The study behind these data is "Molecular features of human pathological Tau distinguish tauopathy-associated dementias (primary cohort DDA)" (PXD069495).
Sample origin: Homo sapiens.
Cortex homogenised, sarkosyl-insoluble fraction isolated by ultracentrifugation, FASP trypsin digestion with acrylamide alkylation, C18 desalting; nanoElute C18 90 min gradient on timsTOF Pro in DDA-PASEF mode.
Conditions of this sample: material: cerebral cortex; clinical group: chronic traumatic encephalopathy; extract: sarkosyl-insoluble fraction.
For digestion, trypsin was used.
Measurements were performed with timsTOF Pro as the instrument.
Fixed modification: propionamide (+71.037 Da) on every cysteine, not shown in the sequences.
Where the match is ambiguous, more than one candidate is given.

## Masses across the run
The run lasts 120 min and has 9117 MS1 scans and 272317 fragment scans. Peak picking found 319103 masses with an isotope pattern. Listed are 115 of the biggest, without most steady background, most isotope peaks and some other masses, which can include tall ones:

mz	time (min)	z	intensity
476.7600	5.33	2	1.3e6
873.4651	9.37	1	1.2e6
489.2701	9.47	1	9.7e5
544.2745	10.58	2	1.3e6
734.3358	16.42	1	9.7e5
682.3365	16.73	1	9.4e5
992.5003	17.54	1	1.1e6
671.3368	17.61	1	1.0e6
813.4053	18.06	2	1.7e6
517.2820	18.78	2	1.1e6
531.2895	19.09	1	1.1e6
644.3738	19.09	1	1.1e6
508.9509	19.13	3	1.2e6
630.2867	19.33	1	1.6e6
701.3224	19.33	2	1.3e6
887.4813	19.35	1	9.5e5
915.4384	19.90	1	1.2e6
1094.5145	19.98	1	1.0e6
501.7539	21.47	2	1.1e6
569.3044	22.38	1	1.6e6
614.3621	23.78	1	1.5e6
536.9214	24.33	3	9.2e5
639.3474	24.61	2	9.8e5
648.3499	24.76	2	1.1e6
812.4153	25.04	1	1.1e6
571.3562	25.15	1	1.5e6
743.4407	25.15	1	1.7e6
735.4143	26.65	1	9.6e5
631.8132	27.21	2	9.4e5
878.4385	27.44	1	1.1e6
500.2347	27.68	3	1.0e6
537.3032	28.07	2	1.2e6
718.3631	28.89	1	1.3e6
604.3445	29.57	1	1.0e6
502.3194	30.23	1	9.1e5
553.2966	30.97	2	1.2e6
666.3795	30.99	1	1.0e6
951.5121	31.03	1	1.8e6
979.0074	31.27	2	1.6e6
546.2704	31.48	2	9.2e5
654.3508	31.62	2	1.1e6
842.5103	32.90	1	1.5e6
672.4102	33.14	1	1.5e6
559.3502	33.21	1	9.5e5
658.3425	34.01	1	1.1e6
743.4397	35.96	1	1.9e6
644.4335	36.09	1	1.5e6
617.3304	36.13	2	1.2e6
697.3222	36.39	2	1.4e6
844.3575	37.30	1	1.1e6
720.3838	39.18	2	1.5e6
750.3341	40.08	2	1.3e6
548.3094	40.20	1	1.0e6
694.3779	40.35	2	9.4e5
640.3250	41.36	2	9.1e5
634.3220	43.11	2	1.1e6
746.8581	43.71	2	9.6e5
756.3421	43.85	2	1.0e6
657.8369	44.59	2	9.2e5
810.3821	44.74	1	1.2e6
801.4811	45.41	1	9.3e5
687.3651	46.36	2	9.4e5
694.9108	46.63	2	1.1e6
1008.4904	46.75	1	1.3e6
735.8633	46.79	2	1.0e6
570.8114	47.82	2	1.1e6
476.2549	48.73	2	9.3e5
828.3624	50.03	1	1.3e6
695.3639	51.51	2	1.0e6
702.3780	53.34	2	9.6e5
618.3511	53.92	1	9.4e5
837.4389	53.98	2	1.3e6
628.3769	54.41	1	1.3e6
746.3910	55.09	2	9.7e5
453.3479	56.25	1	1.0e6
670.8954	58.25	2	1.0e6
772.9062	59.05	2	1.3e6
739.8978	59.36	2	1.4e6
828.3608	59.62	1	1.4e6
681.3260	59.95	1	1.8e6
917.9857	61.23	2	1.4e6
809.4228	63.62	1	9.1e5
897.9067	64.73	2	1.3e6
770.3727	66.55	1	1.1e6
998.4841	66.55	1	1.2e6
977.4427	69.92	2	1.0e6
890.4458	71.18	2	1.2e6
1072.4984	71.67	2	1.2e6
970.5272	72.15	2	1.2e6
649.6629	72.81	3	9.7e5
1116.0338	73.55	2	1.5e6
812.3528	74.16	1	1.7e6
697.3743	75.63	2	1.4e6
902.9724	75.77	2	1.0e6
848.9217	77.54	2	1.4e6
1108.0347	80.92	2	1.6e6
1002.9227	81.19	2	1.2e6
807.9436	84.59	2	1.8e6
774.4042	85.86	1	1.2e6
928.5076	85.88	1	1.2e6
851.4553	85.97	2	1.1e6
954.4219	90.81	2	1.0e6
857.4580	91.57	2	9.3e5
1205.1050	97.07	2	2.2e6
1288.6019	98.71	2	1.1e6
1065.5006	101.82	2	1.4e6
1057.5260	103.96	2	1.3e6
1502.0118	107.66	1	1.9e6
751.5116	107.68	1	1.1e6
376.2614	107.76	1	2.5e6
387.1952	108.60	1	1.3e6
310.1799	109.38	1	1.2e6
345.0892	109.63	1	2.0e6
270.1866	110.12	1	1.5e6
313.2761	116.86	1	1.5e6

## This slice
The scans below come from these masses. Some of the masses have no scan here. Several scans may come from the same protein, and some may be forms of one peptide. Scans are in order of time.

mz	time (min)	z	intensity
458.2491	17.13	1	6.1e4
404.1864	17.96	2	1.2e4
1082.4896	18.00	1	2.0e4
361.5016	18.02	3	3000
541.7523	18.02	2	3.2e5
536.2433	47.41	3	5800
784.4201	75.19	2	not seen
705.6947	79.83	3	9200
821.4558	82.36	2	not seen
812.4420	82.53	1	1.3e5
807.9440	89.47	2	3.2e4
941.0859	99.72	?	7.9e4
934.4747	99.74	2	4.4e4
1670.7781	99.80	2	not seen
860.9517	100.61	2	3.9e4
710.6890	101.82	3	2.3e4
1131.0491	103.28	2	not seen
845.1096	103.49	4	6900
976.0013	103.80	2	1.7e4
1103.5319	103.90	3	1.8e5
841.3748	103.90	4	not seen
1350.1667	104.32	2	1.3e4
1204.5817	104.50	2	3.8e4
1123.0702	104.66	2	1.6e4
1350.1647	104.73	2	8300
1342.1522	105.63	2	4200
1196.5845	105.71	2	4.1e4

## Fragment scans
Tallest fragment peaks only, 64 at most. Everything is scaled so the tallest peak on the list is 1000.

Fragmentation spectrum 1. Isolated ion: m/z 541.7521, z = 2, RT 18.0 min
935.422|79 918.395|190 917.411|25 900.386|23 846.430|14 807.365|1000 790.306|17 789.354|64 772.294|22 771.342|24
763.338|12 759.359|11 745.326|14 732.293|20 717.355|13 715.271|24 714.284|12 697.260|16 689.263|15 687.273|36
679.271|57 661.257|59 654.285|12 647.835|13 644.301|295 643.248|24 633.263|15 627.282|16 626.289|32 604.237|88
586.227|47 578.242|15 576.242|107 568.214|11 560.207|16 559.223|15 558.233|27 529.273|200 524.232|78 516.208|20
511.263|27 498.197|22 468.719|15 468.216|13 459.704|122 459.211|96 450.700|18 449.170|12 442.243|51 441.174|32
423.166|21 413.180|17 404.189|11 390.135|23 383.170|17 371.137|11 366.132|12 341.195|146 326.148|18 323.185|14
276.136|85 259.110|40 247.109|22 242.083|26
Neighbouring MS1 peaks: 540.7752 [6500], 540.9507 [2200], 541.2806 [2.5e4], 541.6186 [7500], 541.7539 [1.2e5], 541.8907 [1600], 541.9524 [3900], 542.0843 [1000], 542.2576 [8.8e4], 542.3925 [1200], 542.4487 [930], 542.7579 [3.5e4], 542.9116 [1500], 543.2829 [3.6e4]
Top hit: FQYDSTHGK
Estimated confidence: confident, 99%
Source protein: Glyceraldehyde-3-phosphate dehydrogenase (GAPDH, P04406)
Assignments:
| m/z | ion |
|---|---|
| 341.195 | y3+ |
| 442.243 | y4+ |
| 529.273 | y5+ |
| 644.301 | y6+ |
| 807.365 | y7+ |
| 404.189 | y7++ |
| 935.422 | y8+ |
| 468.216 | y8++ |
| 276.136 | b2+ |
| 323.185 | y3-H2O+ |
| 511.263 | y5-H2O+ |
| 626.289 | y6-H2O+ |
| 627.282 | y6-NH3+ |
| 789.354 | y7-H2O+ |
| 917.411 | y8-H2O+ |
| 918.395 | y8-NH3+ |
| 459.211 | y8-H2O++ |
| 459.704 | y8-NH3++ |
| 259.110 | b2-NH3+ |
| 326.148 | int. STH |
| 366.132 | int. YDS |
| 383.170 | int. STHG |
| 441.174 | int. DSTH |
| 468.719 | y8++ iso1 |

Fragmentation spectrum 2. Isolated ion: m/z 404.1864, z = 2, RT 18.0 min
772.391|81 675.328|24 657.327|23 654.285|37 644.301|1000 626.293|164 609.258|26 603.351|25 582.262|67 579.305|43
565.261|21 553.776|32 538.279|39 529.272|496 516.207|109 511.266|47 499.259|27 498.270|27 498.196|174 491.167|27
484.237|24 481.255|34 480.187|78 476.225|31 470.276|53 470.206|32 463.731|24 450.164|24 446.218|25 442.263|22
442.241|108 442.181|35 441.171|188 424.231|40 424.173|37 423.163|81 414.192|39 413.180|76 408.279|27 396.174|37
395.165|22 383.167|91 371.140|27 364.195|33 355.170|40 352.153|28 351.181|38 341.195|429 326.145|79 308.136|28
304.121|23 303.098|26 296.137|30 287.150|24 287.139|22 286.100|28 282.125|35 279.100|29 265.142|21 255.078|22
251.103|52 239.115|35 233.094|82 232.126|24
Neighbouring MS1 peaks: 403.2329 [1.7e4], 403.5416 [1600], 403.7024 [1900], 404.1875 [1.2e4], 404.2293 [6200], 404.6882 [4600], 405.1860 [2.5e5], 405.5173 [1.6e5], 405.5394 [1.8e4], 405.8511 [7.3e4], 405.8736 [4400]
Against scan 1, this peptide measures about 275.13 Da lighter. The peaks in common include that scan's y3+, y4+, y5+ and y6+.
Top hit: YDSTHGK
Estimated confidence: probable, 90%
Source protein: Glyceraldehyde-3-phosphate dehydrogenase (GAPDH, P04406)
Assignments:
| m/z | ion |
|---|---|
| 341.195 | y3+ |
| 442.241 | y4+ |
| 529.272 | y5+ |
| 265.142 | y5++ |
| 644.301 | y6+ |
| 279.100 | b2+ |
| 424.231 | y4-H2O+ |
| 511.266 | y5-H2O+ |
| 626.293 | y6-H2O+ |
| 251.103 | a2+ |
| 239.115 | int. TH |
| 296.137 | int. THG |
| 308.136 | int. STH-H2O |
| 326.145 | int. STH |
| 383.167 | int. STHG |
| 441.171 | int. DSTH |

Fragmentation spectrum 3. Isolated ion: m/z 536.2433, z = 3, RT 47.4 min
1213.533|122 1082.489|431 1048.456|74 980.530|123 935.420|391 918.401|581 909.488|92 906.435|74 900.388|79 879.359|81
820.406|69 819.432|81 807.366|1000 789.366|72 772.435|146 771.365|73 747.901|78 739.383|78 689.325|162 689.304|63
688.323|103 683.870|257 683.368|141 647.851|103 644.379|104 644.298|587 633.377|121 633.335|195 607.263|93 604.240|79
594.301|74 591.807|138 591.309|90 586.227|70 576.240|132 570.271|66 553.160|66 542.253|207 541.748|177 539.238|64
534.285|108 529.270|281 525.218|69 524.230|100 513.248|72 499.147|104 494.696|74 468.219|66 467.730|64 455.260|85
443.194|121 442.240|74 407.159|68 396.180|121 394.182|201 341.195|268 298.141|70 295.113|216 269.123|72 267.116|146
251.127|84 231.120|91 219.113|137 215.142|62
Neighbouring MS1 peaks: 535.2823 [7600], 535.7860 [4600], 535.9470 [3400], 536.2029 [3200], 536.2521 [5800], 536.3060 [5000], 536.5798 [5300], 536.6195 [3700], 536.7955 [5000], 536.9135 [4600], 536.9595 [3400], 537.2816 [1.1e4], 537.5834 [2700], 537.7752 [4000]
Against scan 1, this peptide measures about 524.22 Da heavier. Shared peaks include scan 1's y3+, y4+, y5+, y6+, y7+, y8+ and y8++.
Top hit: MVYMFQYDSTHGK
Estimated confidence: confident, 99%
Source protein: Glyceraldehyde-3-phosphate dehydrogenase (GAPDH, P04406)
Assignments:
| m/z | ion |
|---|---|
| 341.195 | y3+ |
| 442.240 | y4+ |
| 529.270 | y5+ |
| 644.298 | y6+ |
| 807.366 | y7+ |
| 935.420 | y8+ |
| 468.219 | y8++ |
| 1082.489 | y9+ |
| 541.748 | y9++ |
| 1213.533 | y10+ |
| 607.263 | y10++ |
| 231.120 | b2+ |
| 394.182 | b3+ |
| 525.218 | b4+ |
| 789.366 | y7-H2O+ |
| 918.401 | y8-NH3+ |
| 267.116 | int. YM-CO |
| 295.113 | int. YM |
| 407.159 | int. QYD |
| 542.253 | y9++ iso1 |

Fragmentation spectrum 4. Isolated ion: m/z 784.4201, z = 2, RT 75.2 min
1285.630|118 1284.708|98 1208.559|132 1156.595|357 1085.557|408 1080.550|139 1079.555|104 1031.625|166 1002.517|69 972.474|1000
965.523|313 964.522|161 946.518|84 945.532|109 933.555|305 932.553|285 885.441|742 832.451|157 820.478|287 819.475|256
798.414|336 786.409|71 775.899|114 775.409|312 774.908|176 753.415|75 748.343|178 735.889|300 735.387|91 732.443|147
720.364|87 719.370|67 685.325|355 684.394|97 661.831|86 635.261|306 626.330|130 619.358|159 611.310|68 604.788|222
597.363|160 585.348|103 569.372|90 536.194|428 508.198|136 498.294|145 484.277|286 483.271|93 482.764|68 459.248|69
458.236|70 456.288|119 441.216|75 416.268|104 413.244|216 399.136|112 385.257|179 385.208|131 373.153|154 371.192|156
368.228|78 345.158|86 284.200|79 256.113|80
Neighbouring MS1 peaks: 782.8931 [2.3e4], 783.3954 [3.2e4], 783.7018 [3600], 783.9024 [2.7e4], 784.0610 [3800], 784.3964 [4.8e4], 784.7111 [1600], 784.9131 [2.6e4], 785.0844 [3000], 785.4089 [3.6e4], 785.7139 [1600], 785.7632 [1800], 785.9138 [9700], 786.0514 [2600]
Top hit: no confident match

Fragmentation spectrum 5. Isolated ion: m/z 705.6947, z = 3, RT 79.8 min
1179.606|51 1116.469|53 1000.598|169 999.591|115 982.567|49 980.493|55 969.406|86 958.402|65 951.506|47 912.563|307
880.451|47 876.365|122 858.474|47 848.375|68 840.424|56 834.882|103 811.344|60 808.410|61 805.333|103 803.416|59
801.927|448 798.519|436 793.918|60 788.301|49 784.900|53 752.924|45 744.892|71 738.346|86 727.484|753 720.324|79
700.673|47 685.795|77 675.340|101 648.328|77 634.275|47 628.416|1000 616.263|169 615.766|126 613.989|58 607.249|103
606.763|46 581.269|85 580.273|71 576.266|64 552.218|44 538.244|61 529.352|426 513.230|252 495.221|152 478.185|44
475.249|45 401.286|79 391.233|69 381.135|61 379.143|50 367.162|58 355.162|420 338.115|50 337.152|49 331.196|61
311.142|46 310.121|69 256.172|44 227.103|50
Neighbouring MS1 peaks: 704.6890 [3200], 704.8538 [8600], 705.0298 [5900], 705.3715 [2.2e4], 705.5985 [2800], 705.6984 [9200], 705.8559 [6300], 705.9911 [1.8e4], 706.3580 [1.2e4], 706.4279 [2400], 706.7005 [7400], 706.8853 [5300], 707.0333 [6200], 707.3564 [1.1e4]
Top hit: GTPEQPQCGFSNAVVQILR
Estimated confidence: confident, 99%
Source protein: Glutaredoxin-related protein 5, mitochondrial (GLRX5, Q86SX6)
Assignments:
| m/z | ion |
|---|---|
| 401.286 | y3+ |
| 529.352 | y4+ |
| 628.416 | y5+ |
| 727.484 | y6+ |
| 798.519 | y7+ |
| 912.563 | y8+ |
| 999.591 | y9+ |
| 801.927 | y14++ |
| 513.230 | b5+ |
| 738.346 | b7+ |
| 969.406 | b9+ |
| 1116.469 | b10+ |
| 982.567 | y9-NH3+ |
| 744.892 | y13-NH3++ |
| 367.162 | b4-H2O+ |
| 495.221 | b5-H2O+ |
| 720.324 | b7-H2O+ |
| 227.103 | int. PE |
| 337.152 | int. PEQ-H2O |
| 355.162 | int. PEQ |
| 379.143 | int. CGF |
| 580.273 | int. PEQPQ |

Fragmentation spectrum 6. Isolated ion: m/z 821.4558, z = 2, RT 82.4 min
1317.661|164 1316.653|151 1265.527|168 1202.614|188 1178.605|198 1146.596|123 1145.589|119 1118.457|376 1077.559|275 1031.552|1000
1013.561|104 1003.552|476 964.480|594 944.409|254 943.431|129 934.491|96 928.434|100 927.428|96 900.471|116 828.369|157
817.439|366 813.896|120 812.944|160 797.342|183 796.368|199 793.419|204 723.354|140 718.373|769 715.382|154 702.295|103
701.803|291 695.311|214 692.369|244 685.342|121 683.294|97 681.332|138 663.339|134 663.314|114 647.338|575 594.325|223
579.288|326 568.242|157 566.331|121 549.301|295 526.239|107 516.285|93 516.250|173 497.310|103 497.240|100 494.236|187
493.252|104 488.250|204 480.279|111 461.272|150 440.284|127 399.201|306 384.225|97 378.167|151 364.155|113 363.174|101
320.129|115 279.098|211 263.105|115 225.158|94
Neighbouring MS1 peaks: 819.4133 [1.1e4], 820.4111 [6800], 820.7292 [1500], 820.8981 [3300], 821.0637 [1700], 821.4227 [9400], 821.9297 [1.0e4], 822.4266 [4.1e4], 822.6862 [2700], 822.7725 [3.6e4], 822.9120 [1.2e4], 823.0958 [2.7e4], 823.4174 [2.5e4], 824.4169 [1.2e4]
Top hit: LVINGNPIT(+27.99)IFQER
Estimated confidence: possible, 45%
Source protein: Glyceraldehyde-3-phosphate dehydrogenase (GAPDH, P04406), if the peptide is right
Assignments:
| m/z | ion |
|---|---|
| 579.288 | y4+ |
| 692.369 | y5+ |
| 934.491 | y7+ |
| 1031.552 | y8+ |
| 516.285 | y8++ |
| 1145.589 | y9+ |
| 1202.614 | y10+ |
| 1316.653 | y11+ |
| 715.382 | y12++ |
| 440.284 | b4+ |
| 497.310 | b5+ |
| 1013.561 | y8-H2O+ |
| 480.279 | b5-NH3+ |
| 594.325 | b6-NH3+ |
| 812.944 | prec-NH3++ |
| 384.225 | int. VING |
| 399.201 | int. INGN |
| 1146.596 | y9+ iso1 |
| 1317.661 | y11+ iso1 |

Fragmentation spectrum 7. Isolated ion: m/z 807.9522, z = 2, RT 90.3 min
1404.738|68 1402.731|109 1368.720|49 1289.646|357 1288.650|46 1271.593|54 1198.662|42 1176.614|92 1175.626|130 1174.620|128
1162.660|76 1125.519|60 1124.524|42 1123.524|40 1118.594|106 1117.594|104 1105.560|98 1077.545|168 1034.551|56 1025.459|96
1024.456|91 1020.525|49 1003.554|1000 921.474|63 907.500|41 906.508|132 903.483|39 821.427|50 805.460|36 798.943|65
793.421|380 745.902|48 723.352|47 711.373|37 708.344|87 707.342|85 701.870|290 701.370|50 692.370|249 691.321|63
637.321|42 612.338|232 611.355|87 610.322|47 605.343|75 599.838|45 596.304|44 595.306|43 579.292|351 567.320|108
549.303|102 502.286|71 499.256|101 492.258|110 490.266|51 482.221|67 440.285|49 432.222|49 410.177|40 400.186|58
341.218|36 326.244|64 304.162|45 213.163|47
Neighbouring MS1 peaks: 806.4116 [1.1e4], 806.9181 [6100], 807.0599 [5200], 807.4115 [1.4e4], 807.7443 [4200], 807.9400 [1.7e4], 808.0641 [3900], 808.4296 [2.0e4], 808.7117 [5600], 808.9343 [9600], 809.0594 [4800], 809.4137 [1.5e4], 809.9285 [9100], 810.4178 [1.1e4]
Top hit: LVIN(+0.98)GNPITIFQER
Estimated confidence: likely, 80%
Other possibilities: LVINGN(+0.98)PITIFQER - unlikely, 15%
The doubt is over which residue is modified.
Source protein: Glyceraldehyde-3-phosphate dehydrogenase (GAPDH, P04406)
Assignments, taking the likeliest candidate:
| m/z | ion |
|---|---|
| 304.162 | y2+ |
| 432.222 | y3+ |
| 579.292 | y4+ |
| 692.370 | y5+ |
| 793.421 | y6+ |
| 906.508 | y7+ |
| 1003.554 | y8+ |
| 502.286 | y8++ |
| 1117.594 | y9+ |
| 1174.620 | y10+ |
| 1289.646 | y11+ |
| 1402.731 | y12+ |
| 701.870 | y12++ |
| 213.163 | b2+ |
| 326.244 | b3+ |
| 612.338 | b6+ |
| 595.306 | b6-NH3+ |
| 805.460 | b8-NH3+ |
| 798.943 | prec-H2O++ |
| 400.186 | int. IN(+0.98)GN |
| 490.266 | int. TIFQ |
| 1118.594 | y9+ iso1 |
| 1175.626 | y10+ iso1 |

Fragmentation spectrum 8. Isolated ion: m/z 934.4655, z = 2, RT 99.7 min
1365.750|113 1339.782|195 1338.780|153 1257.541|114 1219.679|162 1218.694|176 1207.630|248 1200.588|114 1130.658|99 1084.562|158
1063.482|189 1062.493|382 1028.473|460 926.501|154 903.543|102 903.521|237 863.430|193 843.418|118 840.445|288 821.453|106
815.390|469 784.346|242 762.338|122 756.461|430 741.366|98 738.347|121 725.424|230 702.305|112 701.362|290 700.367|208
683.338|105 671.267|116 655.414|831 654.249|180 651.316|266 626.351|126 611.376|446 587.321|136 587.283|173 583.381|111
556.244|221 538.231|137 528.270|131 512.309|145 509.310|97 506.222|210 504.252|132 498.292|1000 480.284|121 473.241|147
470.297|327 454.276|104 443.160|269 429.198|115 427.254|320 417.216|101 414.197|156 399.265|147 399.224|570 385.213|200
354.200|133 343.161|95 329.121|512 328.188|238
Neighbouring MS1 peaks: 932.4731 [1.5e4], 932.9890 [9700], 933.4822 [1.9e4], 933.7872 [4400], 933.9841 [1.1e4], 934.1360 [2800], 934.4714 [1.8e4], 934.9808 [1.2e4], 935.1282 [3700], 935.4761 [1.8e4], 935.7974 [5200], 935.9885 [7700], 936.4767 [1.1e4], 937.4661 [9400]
Top hit: VDIVAINDPFIDLNYM(+15.99)
Estimated confidence: confident, 99%
Source protein: Glyceraldehyde-3-phosphate dehydrogenase (GAPDH, P04406)
Assignments:
| m/z | ion |
|---|---|
| 329.121 | y2+ |
| 443.160 | y3+ |
| 556.244 | y4+ |
| 671.267 | y5+ |
| 784.346 | y6+ |
| 1028.473 | y8+ |
| 1257.541 | y10+ |
| 328.188 | b3+ |
| 427.254 | b4+ |
| 498.292 | b5+ |
| 611.376 | b6+ |
| 725.424 | b7+ |
| 840.445 | b8+ |
| 1084.562 | b10+ |
| 538.231 | y4-H2O+ |
| 654.249 | y5-NH3+ |
| 480.284 | b5-H2O+ |
| 470.297 | a5+ |
| 583.381 | a6+ |
| 343.161 | int. IND |
| 399.224 | int. DIVA |
| 414.197 | int. AIND |
| 473.241 | int. DPFI |
| 506.222 | int. DLNY |
| 700.367 | int. PFIDLN |

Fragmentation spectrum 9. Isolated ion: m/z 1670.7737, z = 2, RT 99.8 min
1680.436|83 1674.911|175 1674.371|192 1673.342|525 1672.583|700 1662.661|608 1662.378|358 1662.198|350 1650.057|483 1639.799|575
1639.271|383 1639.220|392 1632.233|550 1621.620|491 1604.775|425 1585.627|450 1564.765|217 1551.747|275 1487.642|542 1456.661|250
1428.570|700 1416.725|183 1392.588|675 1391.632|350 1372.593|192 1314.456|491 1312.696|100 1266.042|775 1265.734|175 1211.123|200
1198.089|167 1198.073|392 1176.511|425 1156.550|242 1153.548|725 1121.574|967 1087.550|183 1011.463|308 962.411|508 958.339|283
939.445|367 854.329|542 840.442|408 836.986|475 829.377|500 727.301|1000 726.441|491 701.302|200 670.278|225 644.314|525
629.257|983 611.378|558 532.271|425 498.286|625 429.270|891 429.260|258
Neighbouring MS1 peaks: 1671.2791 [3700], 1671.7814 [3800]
Compared with scan 8, this peptide measures about 1472.62 Da heavier. Recurring here: that scan's b5+, b6+ and b8+.
Top hit: VDIVAINDPFIDLNYM(+15.99)VYM(+15.99)FQYDSTHGK
Estimated confidence: possible, 60%
Source protein: Glyceraldehyde-3-phosphate dehydrogenase (GAPDH, P04406), if the peptide is right
Assignments:
| m/z | ion |
|---|---|
| 1392.588 | y11+ |
| 498.286 | b5+ |
| 611.378 | b6+ |
| 840.442 | b8+ |
| 1312.696 | b12+ |

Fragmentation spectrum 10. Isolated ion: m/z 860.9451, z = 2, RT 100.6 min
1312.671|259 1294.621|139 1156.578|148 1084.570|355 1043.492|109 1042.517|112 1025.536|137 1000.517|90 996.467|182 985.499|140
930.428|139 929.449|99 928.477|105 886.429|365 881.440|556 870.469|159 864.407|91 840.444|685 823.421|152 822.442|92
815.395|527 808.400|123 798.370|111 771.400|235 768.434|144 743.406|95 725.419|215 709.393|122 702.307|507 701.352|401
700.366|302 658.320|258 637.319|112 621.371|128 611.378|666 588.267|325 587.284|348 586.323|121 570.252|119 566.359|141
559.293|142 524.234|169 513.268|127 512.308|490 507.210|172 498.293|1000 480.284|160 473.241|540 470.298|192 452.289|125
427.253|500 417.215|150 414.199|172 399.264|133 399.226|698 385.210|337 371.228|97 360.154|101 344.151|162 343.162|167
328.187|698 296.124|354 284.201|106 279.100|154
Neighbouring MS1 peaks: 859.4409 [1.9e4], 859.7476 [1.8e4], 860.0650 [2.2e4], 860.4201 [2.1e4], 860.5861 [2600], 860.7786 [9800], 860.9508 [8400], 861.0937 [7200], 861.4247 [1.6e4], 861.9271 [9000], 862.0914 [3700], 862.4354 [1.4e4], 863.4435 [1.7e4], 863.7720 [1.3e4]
Relative to scan 8, the neutral mass is about 147.04 Da lighter. Shared peaks include that scan's b3+, b4+, b5+, b6+, b7+, b8+ and b10+. Shifted by that mass: that scan's y3+ to 296.124 (y2+ here), y5+ to 524.234 (y4+ here), y6+ to 637.319 (y5+ here), y8+ to 881.440 (y7+ here).
Top hit: VDIVAINDPFIDLNY
Estimated confidence: confident, 99%
Source protein: Glyceraldehyde-3-phosphate dehydrogenase (GAPDH, P04406)
Assignments:
| m/z | ion |
|---|---|
| 296.124 | y2+ |
| 524.234 | y4+ |
| 637.319 | y5+ |
| 881.440 | y7+ |
| 996.467 | y8+ |
| 1294.621 | y11+ |
| 328.187 | b3+ |
| 427.253 | b4+ |
| 498.293 | b5+ |
| 611.378 | b6+ |
| 725.419 | b7+ |
| 840.444 | b8+ |
| 1084.570 | b10+ |
| 1312.671 | b12+ |
| 279.100 | y2-NH3+ |
| 507.210 | y4-NH3+ |
| 864.407 | y7-NH3+ |
| 480.284 | b5-H2O+ |
| 822.442 | b8-H2O+ |
| 823.421 | b8-NH3+ |
| 470.298 | a5+ |
| 343.162 | int. IND |
| 360.154 | int. DPF |
| 399.226 | int. DIVA |
| 414.199 | int. AIND |
| 473.241 | int. DPFI |
| 586.323 | int. PFIDL |
| 700.366 | int. PFIDLN |

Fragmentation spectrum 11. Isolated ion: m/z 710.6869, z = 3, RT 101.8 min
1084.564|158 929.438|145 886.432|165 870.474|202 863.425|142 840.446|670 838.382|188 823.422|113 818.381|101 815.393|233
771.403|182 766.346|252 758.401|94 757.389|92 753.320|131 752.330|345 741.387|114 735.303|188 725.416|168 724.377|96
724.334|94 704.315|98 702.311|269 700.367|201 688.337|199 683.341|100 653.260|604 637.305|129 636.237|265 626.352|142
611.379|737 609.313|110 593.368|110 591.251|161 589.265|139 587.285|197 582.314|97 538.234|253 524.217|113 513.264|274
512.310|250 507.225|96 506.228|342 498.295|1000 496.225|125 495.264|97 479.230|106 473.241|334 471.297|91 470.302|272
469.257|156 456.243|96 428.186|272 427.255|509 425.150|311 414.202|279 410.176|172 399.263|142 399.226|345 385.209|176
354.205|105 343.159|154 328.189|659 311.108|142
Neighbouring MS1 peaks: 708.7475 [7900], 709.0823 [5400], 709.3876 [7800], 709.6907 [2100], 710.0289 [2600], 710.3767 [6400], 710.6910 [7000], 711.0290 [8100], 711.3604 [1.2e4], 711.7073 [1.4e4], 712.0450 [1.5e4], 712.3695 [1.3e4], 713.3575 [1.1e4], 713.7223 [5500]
Relative to scan 8, this peptide measures about 262.12 Da heavier. Recurring here: scan 8's b3+, b4+, b5+, b6+, b7+, b8+ and b10+. Shifted by that mass: scan 8's y2+ to 591.251 (y4+ here), y4+ to 818.381 (y6+ here).
Top hit: VDIVAINDPFIDLNYM(+15.99)VY
Estimated confidence: confident, 99%
Source protein: Glyceraldehyde-3-phosphate dehydrogenase (GAPDH, P04406)
Assignments:
| m/z | ion |
|---|---|
| 428.186 | y3+ |
| 591.251 | y4+ |
| 818.381 | y6+ |
| 328.189 | b3+ |
| 427.255 | b4+ |
| 498.295 | b5+ |
| 611.379 | b6+ |
| 725.416 | b7+ |
| 840.446 | b8+ |
| 1084.564 | b10+ |
| 410.176 | y3-H2O+ |
| 593.368 | b6-H2O+ |
| 823.422 | b8-NH3+ |
| 399.263 | a4+ |
| 470.302 | a5+ |
| 343.159 | int. IND |
| 399.226 | int. DIVA |
| 414.202 | int. AIND |
| 425.150 | int. NYM(+15.99) |
| 456.243 | int. IDLN |
| 473.241 | int. DPFI |
| 506.228 | int. DLNY |
| 524.217 | int. NYM(+15.99)V |
| 538.234 | int. LNYM(+15.99) |
| 700.367 | int. PFIDLN |

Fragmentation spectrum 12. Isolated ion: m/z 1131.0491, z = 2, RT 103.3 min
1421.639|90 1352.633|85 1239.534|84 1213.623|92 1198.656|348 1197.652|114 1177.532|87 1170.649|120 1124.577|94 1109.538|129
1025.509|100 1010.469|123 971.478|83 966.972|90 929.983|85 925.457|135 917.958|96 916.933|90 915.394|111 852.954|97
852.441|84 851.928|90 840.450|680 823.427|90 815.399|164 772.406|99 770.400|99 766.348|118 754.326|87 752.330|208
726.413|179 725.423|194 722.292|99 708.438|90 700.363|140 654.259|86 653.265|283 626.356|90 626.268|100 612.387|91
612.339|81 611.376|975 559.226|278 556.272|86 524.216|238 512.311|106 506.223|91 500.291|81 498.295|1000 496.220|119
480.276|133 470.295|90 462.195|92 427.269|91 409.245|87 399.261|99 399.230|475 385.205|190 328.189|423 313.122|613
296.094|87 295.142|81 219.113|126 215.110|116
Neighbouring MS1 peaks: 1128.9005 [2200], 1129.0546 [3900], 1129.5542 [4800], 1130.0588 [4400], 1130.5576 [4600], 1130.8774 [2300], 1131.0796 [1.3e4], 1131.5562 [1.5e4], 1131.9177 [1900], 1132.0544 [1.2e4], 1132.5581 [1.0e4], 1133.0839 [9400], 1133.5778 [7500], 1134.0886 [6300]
Relative to scan 11, this peptide measures about 131.04 Da heavier. The peaks in common include that scan's b3+, b5+, b6+, b7+ and b8+. Shifted by that mass: scan 11's y3+ to 559.226 (y4+ here), y4+ to 722.292 (y5+ here).
Top hit: VDIVAINDPFIDLNYM(+15.99)VYM
Estimated confidence: confident, 99%
Source protein: Glyceraldehyde-3-phosphate dehydrogenase (GAPDH, P04406)
Assignments:
| m/z | ion |
|---|---|
| 313.122 | y2+ |
| 559.226 | y4+ |
| 722.292 | y5+ |
| 1177.532 | y9+ |
| 1421.639 | y11+ |
| 328.189 | b3+ |
| 498.295 | b5+ |
| 611.376 | b6+ |
| 725.423 | b7+ |
| 840.450 | b8+ |
| 1197.652 | b11+ |
| 409.245 | b4-H2O+ |
| 823.427 | b8-NH3+ |
| 506.223 | int. DLNY |
| 524.216 | int. NYM(+15.99)V |

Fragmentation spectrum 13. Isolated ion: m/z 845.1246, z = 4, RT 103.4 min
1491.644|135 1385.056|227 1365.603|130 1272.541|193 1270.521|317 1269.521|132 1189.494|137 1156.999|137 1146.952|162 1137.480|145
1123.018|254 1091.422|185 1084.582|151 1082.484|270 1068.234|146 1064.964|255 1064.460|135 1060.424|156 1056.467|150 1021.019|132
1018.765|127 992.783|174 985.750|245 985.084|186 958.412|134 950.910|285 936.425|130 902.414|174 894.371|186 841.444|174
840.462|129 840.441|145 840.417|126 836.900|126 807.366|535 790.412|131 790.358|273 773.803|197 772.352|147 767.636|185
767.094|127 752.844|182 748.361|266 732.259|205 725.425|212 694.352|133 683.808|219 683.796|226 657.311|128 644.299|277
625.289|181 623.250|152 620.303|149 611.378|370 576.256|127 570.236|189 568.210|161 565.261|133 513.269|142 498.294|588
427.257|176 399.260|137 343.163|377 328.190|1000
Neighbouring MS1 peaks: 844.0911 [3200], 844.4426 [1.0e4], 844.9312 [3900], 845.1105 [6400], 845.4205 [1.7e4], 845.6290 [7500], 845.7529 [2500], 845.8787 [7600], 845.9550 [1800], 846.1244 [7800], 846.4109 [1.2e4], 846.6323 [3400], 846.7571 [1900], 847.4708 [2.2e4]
Top hit: VDIVAINDPFIDLNYMVYM(+15.99)FQYDSTHGK with an iron(III) ion in place of three protons (+52.911 Da) (unlocalised)
Estimated confidence: unlikely, 30%
Other possibilities: VDIVAINDPFIDLNYM(+15.99)VYMFQYDSTHGK + an iron(III) ion in place of three protons (+52.911 Da) (site open) - unlikely, 10%
The doubt is over which residue is modified.
Source protein: Glyceraldehyde-3-phosphate dehydrogenase (GAPDH, P04406), if the peptide is right
Assignments, taking the likeliest candidate:
| m/z | ion |
|---|---|
| 644.299 | y6+ |
| 807.366 | y7+ |
| 1082.484 | y9+ |
| 1491.644 | y12+ |
| 1269.521 | y20++ |
| 328.190 | b3+ |
| 427.257 | b4+ |
| 498.294 | b5+ |
| 611.378 | b6+ |
| 725.425 | b7+ |
| 840.441 | b8+ |
| 1084.582 | b10+ |
| 1365.603 | b12+ |
| 1064.460 | y9-H2O+ |
| 399.260 | a4+ |
| 343.163 | int. IND |

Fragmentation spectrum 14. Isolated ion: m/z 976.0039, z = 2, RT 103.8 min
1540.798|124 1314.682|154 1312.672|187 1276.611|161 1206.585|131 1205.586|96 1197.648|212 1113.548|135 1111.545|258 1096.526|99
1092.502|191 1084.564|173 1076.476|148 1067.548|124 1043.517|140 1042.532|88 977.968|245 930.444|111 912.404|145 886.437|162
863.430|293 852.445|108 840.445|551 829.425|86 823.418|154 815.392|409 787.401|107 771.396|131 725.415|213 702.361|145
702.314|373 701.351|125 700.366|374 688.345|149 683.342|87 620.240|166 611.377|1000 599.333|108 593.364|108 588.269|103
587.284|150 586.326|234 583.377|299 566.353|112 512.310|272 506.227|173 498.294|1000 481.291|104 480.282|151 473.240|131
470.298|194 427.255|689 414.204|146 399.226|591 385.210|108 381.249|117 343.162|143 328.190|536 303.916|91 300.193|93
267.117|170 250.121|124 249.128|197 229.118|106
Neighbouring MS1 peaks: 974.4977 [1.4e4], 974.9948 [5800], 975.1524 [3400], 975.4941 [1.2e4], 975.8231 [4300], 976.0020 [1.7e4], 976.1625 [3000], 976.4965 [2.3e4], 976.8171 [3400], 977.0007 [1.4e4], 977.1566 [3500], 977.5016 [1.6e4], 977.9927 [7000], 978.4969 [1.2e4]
Compared with scan 10, this peptide measures about 230.12 Da heavier. The peaks in common include that scan's b3+, b4+, b5+, b6+, b7+, b8+, b10+ and b12+. Shifted by that mass: scan 10's y7+ to 1111.545 (y9+ here).
Top hit: VDIVAINDPFIDLNYMV
Estimated confidence: confident, 99%
Source protein: Glyceraldehyde-3-phosphate dehydrogenase (GAPDH, P04406)
Assignments:
| m/z | ion |
|---|---|
| 249.128 | y2+ |
| 1111.545 | y9+ |
| 328.190 | b3+ |
| 427.255 | b4+ |
| 498.294 | b5+ |
| 611.377 | b6+ |
| 725.415 | b7+ |
| 840.445 | b8+ |
| 1084.564 | b10+ |
| 1197.648 | b11+ |
| 1312.672 | b12+ |
| 480.282 | b5-H2O+ |
| 593.364 | b6-H2O+ |
| 823.418 | b8-NH3+ |
| 1067.548 | b10-NH3+ |
| 300.193 | a3+ |
| 470.298 | a5+ |
| 583.377 | a6+ |
| 229.118 | int. DI |
| 343.162 | int. IND |
| 399.226 | int. DIVA |
| 473.240 | int. DPFI |
| 506.227 | int. DLNY |
| 586.326 | int. PFIDL |
| 700.366 | int. PFIDLN |

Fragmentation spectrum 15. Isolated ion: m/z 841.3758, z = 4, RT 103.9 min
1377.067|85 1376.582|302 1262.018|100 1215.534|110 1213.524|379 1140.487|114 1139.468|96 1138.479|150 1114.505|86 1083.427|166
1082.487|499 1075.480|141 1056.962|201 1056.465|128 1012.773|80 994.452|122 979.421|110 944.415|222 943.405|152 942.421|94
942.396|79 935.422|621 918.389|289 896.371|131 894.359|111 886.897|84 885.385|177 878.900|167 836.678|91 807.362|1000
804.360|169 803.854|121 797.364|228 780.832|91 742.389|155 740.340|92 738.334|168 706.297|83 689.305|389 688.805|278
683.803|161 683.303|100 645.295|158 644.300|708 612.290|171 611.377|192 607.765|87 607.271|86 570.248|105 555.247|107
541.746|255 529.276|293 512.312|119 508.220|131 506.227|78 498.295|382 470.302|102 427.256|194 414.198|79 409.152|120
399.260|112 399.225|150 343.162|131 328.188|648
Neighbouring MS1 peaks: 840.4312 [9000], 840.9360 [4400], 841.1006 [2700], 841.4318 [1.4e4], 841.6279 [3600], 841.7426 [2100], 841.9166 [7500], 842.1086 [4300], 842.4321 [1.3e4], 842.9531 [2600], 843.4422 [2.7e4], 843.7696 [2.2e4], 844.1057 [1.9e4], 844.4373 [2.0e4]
Relative to scan 12, the neutral mass is about 1101.39 Da heavier. Shared peaks include scan 12's b3+, b5+ and b6+.
Top hit: VDIVAINDP(+15.99)FIDLNYMVYMFQYDSTHGK with a calcium ion in place of two protons (+37.947 Da); the site is not settled
Estimated confidence: probable, 85%
Other possibilities: VDIVAINDPFIDLNYM(+15.99)VYMFQYDSTHGK plus a calcium ion in place of two protons (+37.947 Da), site not determined - unlikely, 5%
The doubt is over which residue is modified.
Source protein: Glyceraldehyde-3-phosphate dehydrogenase (GAPDH, P04406)
Assignments, taking the likeliest candidate:
| m/z | ion |
|---|---|
| 529.276 | y5+ |
| 644.300 | y6+ |
| 807.362 | y7+ |
| 935.422 | y8+ |
| 1082.487 | y9+ |
| 541.746 | y9++ |
| 1213.524 | y10+ |
| 607.271 | y10++ |
| 1376.582 | y11+ |
| 688.805 | y11++ |
| 738.334 | y12++ |
| 803.854 | y13++ |
| 885.385 | y14++ |
| 942.396 | y15++ |
| 1262.018 | y20++ |
| 979.421 | y24+++ |
| 328.188 | b3+ |
| 427.256 | b4+ |
| 498.295 | b5+ |
| 611.377 | b6+ |
| 918.389 | y8-NH3+ |
| 399.260 | a4+ |
| 343.162 | int. IND |
| 399.225 | int. DIVA |
| 409.152 | int. NYM |
| 414.198 | int. AIND |
| 508.220 | int. NYMV |
| 689.305 | y11++ iso1 |
| 804.360 | y13++ iso1 |

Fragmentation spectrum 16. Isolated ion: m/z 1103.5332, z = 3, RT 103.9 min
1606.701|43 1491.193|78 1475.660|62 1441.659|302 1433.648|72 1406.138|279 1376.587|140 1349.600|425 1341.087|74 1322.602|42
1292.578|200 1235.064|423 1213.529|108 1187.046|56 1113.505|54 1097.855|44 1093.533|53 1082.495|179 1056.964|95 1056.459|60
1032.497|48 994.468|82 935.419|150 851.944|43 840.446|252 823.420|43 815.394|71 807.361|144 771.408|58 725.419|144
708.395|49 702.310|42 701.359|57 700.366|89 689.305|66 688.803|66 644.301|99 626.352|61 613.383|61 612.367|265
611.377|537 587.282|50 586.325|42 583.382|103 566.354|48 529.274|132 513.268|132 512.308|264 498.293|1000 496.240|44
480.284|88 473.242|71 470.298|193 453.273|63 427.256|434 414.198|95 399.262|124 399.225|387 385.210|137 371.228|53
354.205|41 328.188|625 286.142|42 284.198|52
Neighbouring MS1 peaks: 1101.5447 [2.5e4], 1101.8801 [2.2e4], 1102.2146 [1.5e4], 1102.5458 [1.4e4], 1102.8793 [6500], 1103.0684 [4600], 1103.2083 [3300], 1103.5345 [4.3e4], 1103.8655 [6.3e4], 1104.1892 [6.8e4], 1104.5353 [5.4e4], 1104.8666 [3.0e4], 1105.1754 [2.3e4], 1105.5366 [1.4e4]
Relative to scan 14, the neutral mass is about 1357.58 Da heavier. Shared peaks include that scan's b3+, b4+, b5+, b6+, b7+ and b8+. Shifted by that mass: that scan's y2+ to 1606.701 (y13+ here).
Top hit: VDIVAINDPFIDLNYMVYMFQYDSTHGK
Estimated confidence: confident, 99%
Source protein: Glyceraldehyde-3-phosphate dehydrogenase (GAPDH, P04406)
Assignments:
| m/z | ion |
|---|---|
| 529.274 | y5+ |
| 644.301 | y6+ |
| 807.361 | y7+ |
| 935.419 | y8+ |
| 1082.495 | y9+ |
| 1213.529 | y10+ |
| 1376.587 | y11+ |
| 688.803 | y11++ |
| 1475.660 | y12+ |
| 1606.701 | y13+ |
| 1056.459 | y17++ |
| 1235.064 | y20++ |
| 1292.578 | y21++ |
| 1349.600 | y22++ |
| 1406.138 | y23++ |
| 1441.659 | y24++ |
| 1491.193 | y25++ |
| 994.468 | y25+++ |
| 328.188 | b3+ |
| 427.256 | b4+ |
| 498.293 | b5+ |
| 611.377 | b6+ |
| 725.419 | b7+ |
| 840.446 | b8+ |
| 1341.087 | y22-NH3++ |
| 480.284 | b5-H2O+ |
| 708.395 | b7-NH3+ |
| 823.420 | b8-NH3+ |
| 399.262 | a4+ |
| 470.298 | a5+ |
| 583.382 | a6+ |
| 1097.855 | prec-NH3+++ |
| 284.198 | int. IVA |
| 399.225 | int. DIVA |
| 414.198 | int. AIND |
| 473.242 | int. DPFI |
| 586.325 | int. PFIDL |
| 700.366 | int. PFIDLN |
| 689.305 | y11++ iso1 |
| 1056.964 | y17++ iso1 |

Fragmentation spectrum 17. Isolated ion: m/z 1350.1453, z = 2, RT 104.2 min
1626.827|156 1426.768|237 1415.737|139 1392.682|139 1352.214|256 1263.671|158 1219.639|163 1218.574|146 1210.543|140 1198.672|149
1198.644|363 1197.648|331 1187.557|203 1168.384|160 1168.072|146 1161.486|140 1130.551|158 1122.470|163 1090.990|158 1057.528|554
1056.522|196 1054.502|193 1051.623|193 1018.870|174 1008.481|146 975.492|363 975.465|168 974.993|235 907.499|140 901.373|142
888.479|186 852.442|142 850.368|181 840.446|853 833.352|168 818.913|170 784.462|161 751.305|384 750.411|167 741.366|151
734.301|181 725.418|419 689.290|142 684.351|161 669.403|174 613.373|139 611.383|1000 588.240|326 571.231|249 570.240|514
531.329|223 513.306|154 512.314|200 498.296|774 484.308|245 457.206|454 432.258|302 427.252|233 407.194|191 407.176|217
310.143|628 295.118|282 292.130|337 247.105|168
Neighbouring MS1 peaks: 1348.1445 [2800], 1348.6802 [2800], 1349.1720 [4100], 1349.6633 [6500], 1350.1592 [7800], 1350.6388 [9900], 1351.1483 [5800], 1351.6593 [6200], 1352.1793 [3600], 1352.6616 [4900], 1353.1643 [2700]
Compared with scan 12, this peptide measures about 438.19 Da heavier. The peaks in common include scan 12's b5+, b6+, b7+, b8+ and b11+. Shifted by that mass: scan 12's y2+ to 751.305 (y5+ here).
Top hit: VDIVAINDPFIDLNYM(+15.99)VYMFQY
Estimated confidence: confident, 98%
Source protein: Glyceraldehyde-3-phosphate dehydrogenase (GAPDH, P04406)
Assignments:
| m/z | ion |
|---|---|
| 310.143 | y2+ |
| 457.206 | y3+ |
| 588.240 | y4+ |
| 751.305 | y5+ |
| 850.368 | y6+ |
| 427.252 | b4+ |
| 498.296 | b5+ |
| 611.383 | b6+ |
| 725.418 | b7+ |
| 840.446 | b8+ |
| 1197.648 | b11+ |
| 292.130 | y2-H2O+ |
| 570.240 | y4-H2O+ |
| 571.231 | y4-NH3+ |
| 833.352 | y6-NH3+ |
| 407.176 | int. MFQ |
| 1198.644 | b11+ iso1 |

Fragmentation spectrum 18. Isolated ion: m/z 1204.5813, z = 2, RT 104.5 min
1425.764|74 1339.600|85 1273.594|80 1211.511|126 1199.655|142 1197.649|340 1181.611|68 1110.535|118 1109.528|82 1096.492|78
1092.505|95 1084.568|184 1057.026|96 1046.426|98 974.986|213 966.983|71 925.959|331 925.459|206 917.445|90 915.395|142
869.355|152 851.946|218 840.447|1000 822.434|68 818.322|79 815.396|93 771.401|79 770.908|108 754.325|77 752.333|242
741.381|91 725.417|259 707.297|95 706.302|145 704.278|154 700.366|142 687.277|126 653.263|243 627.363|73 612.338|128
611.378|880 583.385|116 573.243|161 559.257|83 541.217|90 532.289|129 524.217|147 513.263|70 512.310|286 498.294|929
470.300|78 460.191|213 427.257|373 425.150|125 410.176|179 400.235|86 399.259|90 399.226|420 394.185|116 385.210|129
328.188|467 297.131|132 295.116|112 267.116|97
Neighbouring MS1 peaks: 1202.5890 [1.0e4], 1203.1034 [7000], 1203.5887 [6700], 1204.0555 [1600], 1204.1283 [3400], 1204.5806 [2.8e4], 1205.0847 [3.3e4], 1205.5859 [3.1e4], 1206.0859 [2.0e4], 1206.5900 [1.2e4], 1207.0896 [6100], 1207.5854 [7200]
Relative to scan 12, the neutral mass is about 147.06 Da heavier. The peaks in common include that scan's b3+, b5+, b6+, b7+, b8+ and b11+. Shifted by that mass: scan 12's y2+ to 460.191 (y3+ here), y4+ to 706.302 (y5+ here), y5+ to 869.355 (y6+ here).
Top hit: VDIVAINDPFIDLNYM(+15.99)VYMF
Estimated confidence: confident, 99%
Source protein: Glyceraldehyde-3-phosphate dehydrogenase (GAPDH, P04406)
Assignments:
| m/z | ion |
|---|---|
| 297.131 | y2+ |
| 460.191 | y3+ |
| 559.257 | y4+ |
| 706.302 | y5+ |
| 869.355 | y6+ |
| 1096.492 | y8+ |
| 1211.511 | y9+ |
| 328.188 | b3+ |
| 427.257 | b4+ |
| 498.294 | b5+ |
| 611.378 | b6+ |
| 725.417 | b7+ |
| 840.447 | b8+ |
| 1084.568 | b10+ |
| 1197.649 | b11+ |
| 1425.764 | b13+ |
| 822.434 | b8-H2O+ |
| 399.259 | a4+ |
| 470.300 | a5+ |
| 583.385 | a6+ |
| 399.226 | int. DIVA |
| 410.176 | int. YM(+15.99)V |
| 425.150 | int. NYM(+15.99) |
| 524.217 | int. NYM(+15.99)V |
| 541.217 | int. M(+15.99)VYM |
| 573.243 | int. YM(+15.99)VY |
| 700.366 | int. PFIDLN |

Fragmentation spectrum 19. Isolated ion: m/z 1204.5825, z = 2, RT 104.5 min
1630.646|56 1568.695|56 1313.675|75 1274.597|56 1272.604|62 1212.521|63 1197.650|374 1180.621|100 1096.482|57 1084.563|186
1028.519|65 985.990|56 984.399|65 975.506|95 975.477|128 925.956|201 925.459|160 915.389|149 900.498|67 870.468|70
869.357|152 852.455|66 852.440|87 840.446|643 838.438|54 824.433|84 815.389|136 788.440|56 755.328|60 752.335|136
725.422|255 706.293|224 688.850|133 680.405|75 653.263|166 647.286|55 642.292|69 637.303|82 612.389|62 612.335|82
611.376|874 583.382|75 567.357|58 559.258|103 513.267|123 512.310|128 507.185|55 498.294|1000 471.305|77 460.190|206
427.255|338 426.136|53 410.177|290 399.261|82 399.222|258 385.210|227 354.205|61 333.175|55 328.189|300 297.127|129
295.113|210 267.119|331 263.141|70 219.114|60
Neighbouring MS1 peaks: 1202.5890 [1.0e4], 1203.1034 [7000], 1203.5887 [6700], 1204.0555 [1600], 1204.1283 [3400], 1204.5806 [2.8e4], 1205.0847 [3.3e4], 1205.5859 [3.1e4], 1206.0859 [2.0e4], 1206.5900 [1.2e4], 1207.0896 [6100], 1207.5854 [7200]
Same precursor as scan 18 and at about the same time. The peaks in common include that scan's b10+, b11+, y2+, y3+, y4+, y5+, y6+ and y8+.
Top hit: VDIVAINDPFIDLNYM(+15.99)VYMF
Estimated confidence: confident, 99%
Source protein: Glyceraldehyde-3-phosphate dehydrogenase (GAPDH, P04406)
Assignments:
| m/z | ion |
|---|---|
| 297.127 | y2+ |
| 460.190 | y3+ |
| 559.258 | y4+ |
| 706.293 | y5+ |
| 869.357 | y6+ |
| 1096.482 | y8+ |
| 328.189 | b3+ |
| 427.255 | b4+ |
| 498.294 | b5+ |
| 611.376 | b6+ |
| 725.422 | b7+ |
| 840.446 | b8+ |
| 1084.563 | b10+ |
| 1197.650 | b11+ |
| 642.292 | y5-CH4SO+ |
| 1180.621 | b11-NH3+ |
| 399.261 | a4+ |
| 583.382 | a6+ |
| 263.141 | int. VY |
| 295.113 | int. YM |
| 399.222 | int. DIVA |
| 410.177 | int. YM(+15.99)V |

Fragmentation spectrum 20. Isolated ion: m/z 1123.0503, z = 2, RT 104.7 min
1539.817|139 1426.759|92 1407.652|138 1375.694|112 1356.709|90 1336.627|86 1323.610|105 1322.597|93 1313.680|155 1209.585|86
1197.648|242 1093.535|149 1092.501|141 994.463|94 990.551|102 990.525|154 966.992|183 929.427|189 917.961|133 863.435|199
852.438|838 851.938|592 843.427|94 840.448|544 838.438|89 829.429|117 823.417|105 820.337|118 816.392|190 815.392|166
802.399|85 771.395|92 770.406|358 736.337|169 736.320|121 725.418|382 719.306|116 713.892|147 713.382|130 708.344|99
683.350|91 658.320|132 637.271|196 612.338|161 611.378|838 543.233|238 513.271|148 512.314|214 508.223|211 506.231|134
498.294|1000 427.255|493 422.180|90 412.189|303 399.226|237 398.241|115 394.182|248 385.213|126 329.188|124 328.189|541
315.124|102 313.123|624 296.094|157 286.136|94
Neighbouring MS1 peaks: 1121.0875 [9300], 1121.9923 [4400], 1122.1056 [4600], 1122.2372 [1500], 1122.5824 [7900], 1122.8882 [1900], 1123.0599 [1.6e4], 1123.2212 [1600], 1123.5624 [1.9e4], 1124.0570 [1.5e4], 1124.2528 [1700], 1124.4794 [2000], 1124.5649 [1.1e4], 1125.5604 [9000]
Compared with scan 12, this peptide measures about 16.00 Da lighter. Shared peaks include that scan's b3+, b5+, b6+, b7+, b8+, b11+ and y2+. Moved by the same mass: scan 12's y4+ to 543.233.
Top hit: VDIVAINDPFIDLNYMVYM
Estimated confidence: confident, 99%
Source protein: Glyceraldehyde-3-phosphate dehydrogenase (GAPDH, P04406)
Assignments:
| m/z | ion |
|---|---|
| 313.123 | y2+ |
| 412.189 | y3+ |
| 543.233 | y4+ |
| 820.337 | y6+ |
| 328.189 | b3+ |
| 427.255 | b4+ |
| 498.294 | b5+ |
| 611.378 | b6+ |
| 725.418 | b7+ |
| 840.448 | b8+ |
| 1197.648 | b11+ |
| 1539.817 | b14+ |
| 394.182 | y3-H2O+ |
| 823.417 | b8-NH3+ |
| 398.241 | int. VAIN |
| 399.226 | int. DIVA |
| 508.223 | int. NYMV |

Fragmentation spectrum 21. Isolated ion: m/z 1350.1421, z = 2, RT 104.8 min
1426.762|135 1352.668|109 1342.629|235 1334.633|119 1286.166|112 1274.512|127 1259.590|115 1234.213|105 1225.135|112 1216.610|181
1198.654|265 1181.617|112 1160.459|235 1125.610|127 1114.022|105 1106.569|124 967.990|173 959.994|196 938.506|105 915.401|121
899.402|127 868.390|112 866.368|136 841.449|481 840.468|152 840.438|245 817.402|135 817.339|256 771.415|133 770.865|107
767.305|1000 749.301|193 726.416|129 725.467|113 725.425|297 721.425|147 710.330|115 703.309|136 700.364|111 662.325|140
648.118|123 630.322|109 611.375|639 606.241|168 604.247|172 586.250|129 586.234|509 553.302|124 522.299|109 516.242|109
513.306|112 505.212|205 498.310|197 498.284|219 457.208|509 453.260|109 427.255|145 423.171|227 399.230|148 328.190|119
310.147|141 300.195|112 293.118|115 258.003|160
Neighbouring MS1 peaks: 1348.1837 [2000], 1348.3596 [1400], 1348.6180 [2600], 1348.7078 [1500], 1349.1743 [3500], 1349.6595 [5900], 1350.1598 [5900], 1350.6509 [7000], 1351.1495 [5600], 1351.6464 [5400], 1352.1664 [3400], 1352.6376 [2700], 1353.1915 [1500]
Same precursor as scan 17. A modification may sit on another residue here, which would move the fragments between the two sites. The peaks in common include that scan's b4+, b5+, b6+, b7+, b8+ and y3+.
Top hit: VDIVAINDPFIDLNYMVYM(+15.99)FQY
Estimated confidence: confident, 99%
Source protein: Glyceraldehyde-3-phosphate dehydrogenase (GAPDH, P04406)
Assignments:
| m/z | ion |
|---|---|
| 457.208 | y3+ |
| 604.247 | y4+ |
| 767.305 | y5+ |
| 866.368 | y6+ |
| 1160.459 | y8+ |
| 1274.512 | y9+ |
| 328.190 | b3+ |
| 427.255 | b4+ |
| 498.284 | b5+ |
| 611.375 | b6+ |
| 725.425 | b7+ |
| 840.438 | b8+ |
| 293.118 | y2-NH3+ |
| 586.234 | y4-H2O+ |
| 703.309 | y5-CH4SO+ |
| 300.195 | a3+ |
| 423.171 | int. M(+15.99)FQ |
| 700.364 | int. PFIDLN |

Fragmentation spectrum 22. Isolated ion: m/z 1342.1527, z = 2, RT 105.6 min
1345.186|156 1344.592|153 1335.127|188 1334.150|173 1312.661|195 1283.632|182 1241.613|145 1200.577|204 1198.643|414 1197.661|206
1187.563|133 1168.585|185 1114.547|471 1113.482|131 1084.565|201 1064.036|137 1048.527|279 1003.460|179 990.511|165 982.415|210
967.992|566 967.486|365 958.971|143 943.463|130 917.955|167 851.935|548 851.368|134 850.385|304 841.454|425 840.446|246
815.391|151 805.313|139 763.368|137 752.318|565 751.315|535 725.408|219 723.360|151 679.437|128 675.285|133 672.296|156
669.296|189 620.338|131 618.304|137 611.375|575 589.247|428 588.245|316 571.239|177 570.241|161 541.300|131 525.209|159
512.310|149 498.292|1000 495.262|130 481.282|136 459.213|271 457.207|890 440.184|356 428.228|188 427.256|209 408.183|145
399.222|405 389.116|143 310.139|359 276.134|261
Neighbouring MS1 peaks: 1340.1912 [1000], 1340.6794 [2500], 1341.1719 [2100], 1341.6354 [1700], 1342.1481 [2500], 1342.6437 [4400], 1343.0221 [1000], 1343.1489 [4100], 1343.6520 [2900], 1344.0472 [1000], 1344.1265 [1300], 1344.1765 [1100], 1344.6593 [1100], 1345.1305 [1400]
Against scan 21, this peptide measures about 15.98 Da lighter. Recurring here: scan 21's b4+, b5+, b6+, b8+ and y3+. Moved by the same mass: that scan's y5+ to 751.315, y6+ to 850.385.
Top hit: VDIVAINDPFIDLNYMVYMFQY
Estimated confidence: confident, 99%
Source protein: Glyceraldehyde-3-phosphate dehydrogenase (GAPDH, P04406)
Assignments:
| m/z | ion |
|---|---|
| 310.139 | y2+ |
| 457.207 | y3+ |
| 588.245 | y4+ |
| 751.315 | y5+ |
| 850.385 | y6+ |
| 427.256 | b4+ |
| 498.292 | b5+ |
| 611.375 | b6+ |
| 725.408 | b7+ |
| 840.446 | b8+ |
| 1084.565 | b10+ |
| 1197.661 | b11+ |
| 1312.661 | b12+ |
| 440.184 | y3-NH3+ |
| 570.241 | y4-H2O+ |
| 399.222 | int. DIVA |

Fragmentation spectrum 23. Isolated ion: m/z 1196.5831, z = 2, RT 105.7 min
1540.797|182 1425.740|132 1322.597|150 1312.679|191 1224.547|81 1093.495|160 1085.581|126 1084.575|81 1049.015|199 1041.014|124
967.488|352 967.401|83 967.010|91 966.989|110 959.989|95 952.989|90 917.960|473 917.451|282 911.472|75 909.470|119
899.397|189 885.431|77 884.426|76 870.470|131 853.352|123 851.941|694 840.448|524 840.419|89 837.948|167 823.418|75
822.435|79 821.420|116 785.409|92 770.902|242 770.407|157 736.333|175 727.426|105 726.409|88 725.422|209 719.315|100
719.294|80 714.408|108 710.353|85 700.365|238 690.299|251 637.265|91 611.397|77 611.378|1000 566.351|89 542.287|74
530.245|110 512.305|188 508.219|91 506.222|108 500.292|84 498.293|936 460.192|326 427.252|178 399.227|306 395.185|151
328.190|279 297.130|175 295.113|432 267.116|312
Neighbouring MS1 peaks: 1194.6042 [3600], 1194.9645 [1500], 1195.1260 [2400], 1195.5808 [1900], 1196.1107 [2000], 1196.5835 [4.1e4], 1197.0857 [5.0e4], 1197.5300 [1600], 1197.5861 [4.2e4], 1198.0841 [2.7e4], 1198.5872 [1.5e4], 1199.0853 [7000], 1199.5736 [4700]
Compared with scan 18, this peptide measures about 16.00 Da lighter. The peaks in common include that scan's b5+, b6+, b7+, b8+, b10+, b13+, y2+ and y3+. Moved by the same mass: scan 18's y5+ to 690.299, y6+ to 853.352.
Top hit: VDIVAINDPFIDLNYMVYMF
Estimated confidence: confident, 99%
Source protein: Glyceraldehyde-3-phosphate dehydrogenase (GAPDH, P04406)
Assignments:
| m/z | ion |
|---|---|
| 297.130 | y2+ |
| 460.192 | y3+ |
| 690.299 | y5+ |
| 853.352 | y6+ |
| 967.401 | y7+ |
| 328.190 | b3+ |
| 427.252 | b4+ |
| 498.293 | b5+ |
| 611.378 | b6+ |
| 725.422 | b7+ |
| 840.448 | b8+ |
| 1084.575 | b10+ |
| 1312.679 | b12+ |
| 1425.740 | b13+ |
| 822.435 | b8-H2O+ |
| 823.418 | b8-NH3+ |
| 399.227 | int. DIVA |
| 506.222 | int. DLNY |
| 700.365 | int. PFIDLN |

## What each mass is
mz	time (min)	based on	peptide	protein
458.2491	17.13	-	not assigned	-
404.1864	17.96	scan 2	YDSTHGK	GAPDH
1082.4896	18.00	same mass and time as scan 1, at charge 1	FQYDSTHGK	GAPDH
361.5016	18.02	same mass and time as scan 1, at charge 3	FQYDSTHGK	GAPDH
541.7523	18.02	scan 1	FQYDSTHGK	GAPDH
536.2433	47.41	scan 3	MVYMFQYDSTHGK	GAPDH
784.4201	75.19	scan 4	not assigned	-
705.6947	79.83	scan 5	GTPEQPQCGFSNAVVQILR	GLRX5
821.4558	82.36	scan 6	LVINGNPIT(+27.99)IFQER (only a guess)	GAPDH, if the peptide is right
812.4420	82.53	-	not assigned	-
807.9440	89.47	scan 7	LVIN(+0.98)GNPITIFQER (site uncertain)	GAPDH
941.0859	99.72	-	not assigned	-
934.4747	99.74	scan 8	VDIVAINDPFIDLNYM(+15.99)	GAPDH
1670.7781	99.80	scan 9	VDIVAINDPFIDLNYM(+15.99)VYM(+15.99)FQYDSTHGK (uncertain)	GAPDH, if the peptide is right
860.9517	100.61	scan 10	VDIVAINDPFIDLNY	GAPDH
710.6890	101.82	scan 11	VDIVAINDPFIDLNYM(+15.99)VY	GAPDH
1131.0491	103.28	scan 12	VDIVAINDPFIDLNYM(+15.99)VYM	GAPDH
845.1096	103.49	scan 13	VDIVAINDPFIDLNYMVYM(+15.99)FQYDSTHGK plus an iron(III) ion in place of three protons (+52.911 Da), site not determined (only a guess)	GAPDH, if the peptide is right
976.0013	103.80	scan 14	VDIVAINDPFIDLNYMV	GAPDH
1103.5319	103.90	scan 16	VDIVAINDPFIDLNYMVYMFQYDSTHGK	GAPDH
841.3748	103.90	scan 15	VDIVAINDP(+15.99)FIDLNYMVYMFQYDSTHGK with a calcium ion in place of two protons (+37.947 Da) (unlocalised) (site uncertain)	GAPDH
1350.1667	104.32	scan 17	VDIVAINDPFIDLNYM(+15.99)VYMFQY	GAPDH
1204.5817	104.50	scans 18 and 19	VDIVAINDPFIDLNYM(+15.99)VYMF	GAPDH
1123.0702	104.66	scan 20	VDIVAINDPFIDLNYMVYM	GAPDH
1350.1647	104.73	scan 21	VDIVAINDPFIDLNYMVYM(+15.99)FQY	GAPDH
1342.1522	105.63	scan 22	VDIVAINDPFIDLNYMVYMFQY	GAPDH
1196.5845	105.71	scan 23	VDIVAINDPFIDLNYMVYMF	GAPDH

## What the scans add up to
- Scans 1, 2, 3, 7, 8, 10, 11, 12, 14, 15, 16, 17, 18, 19, 20, 21, 22 and 23: 12 peptides of Glyceraldehyde-3-phosphate dehydrogenase (GAPDH, P04406). These scans cover residues 28-55 and 67-80 of its 335 residues. Scans 6, 9 and 13 may belong here too.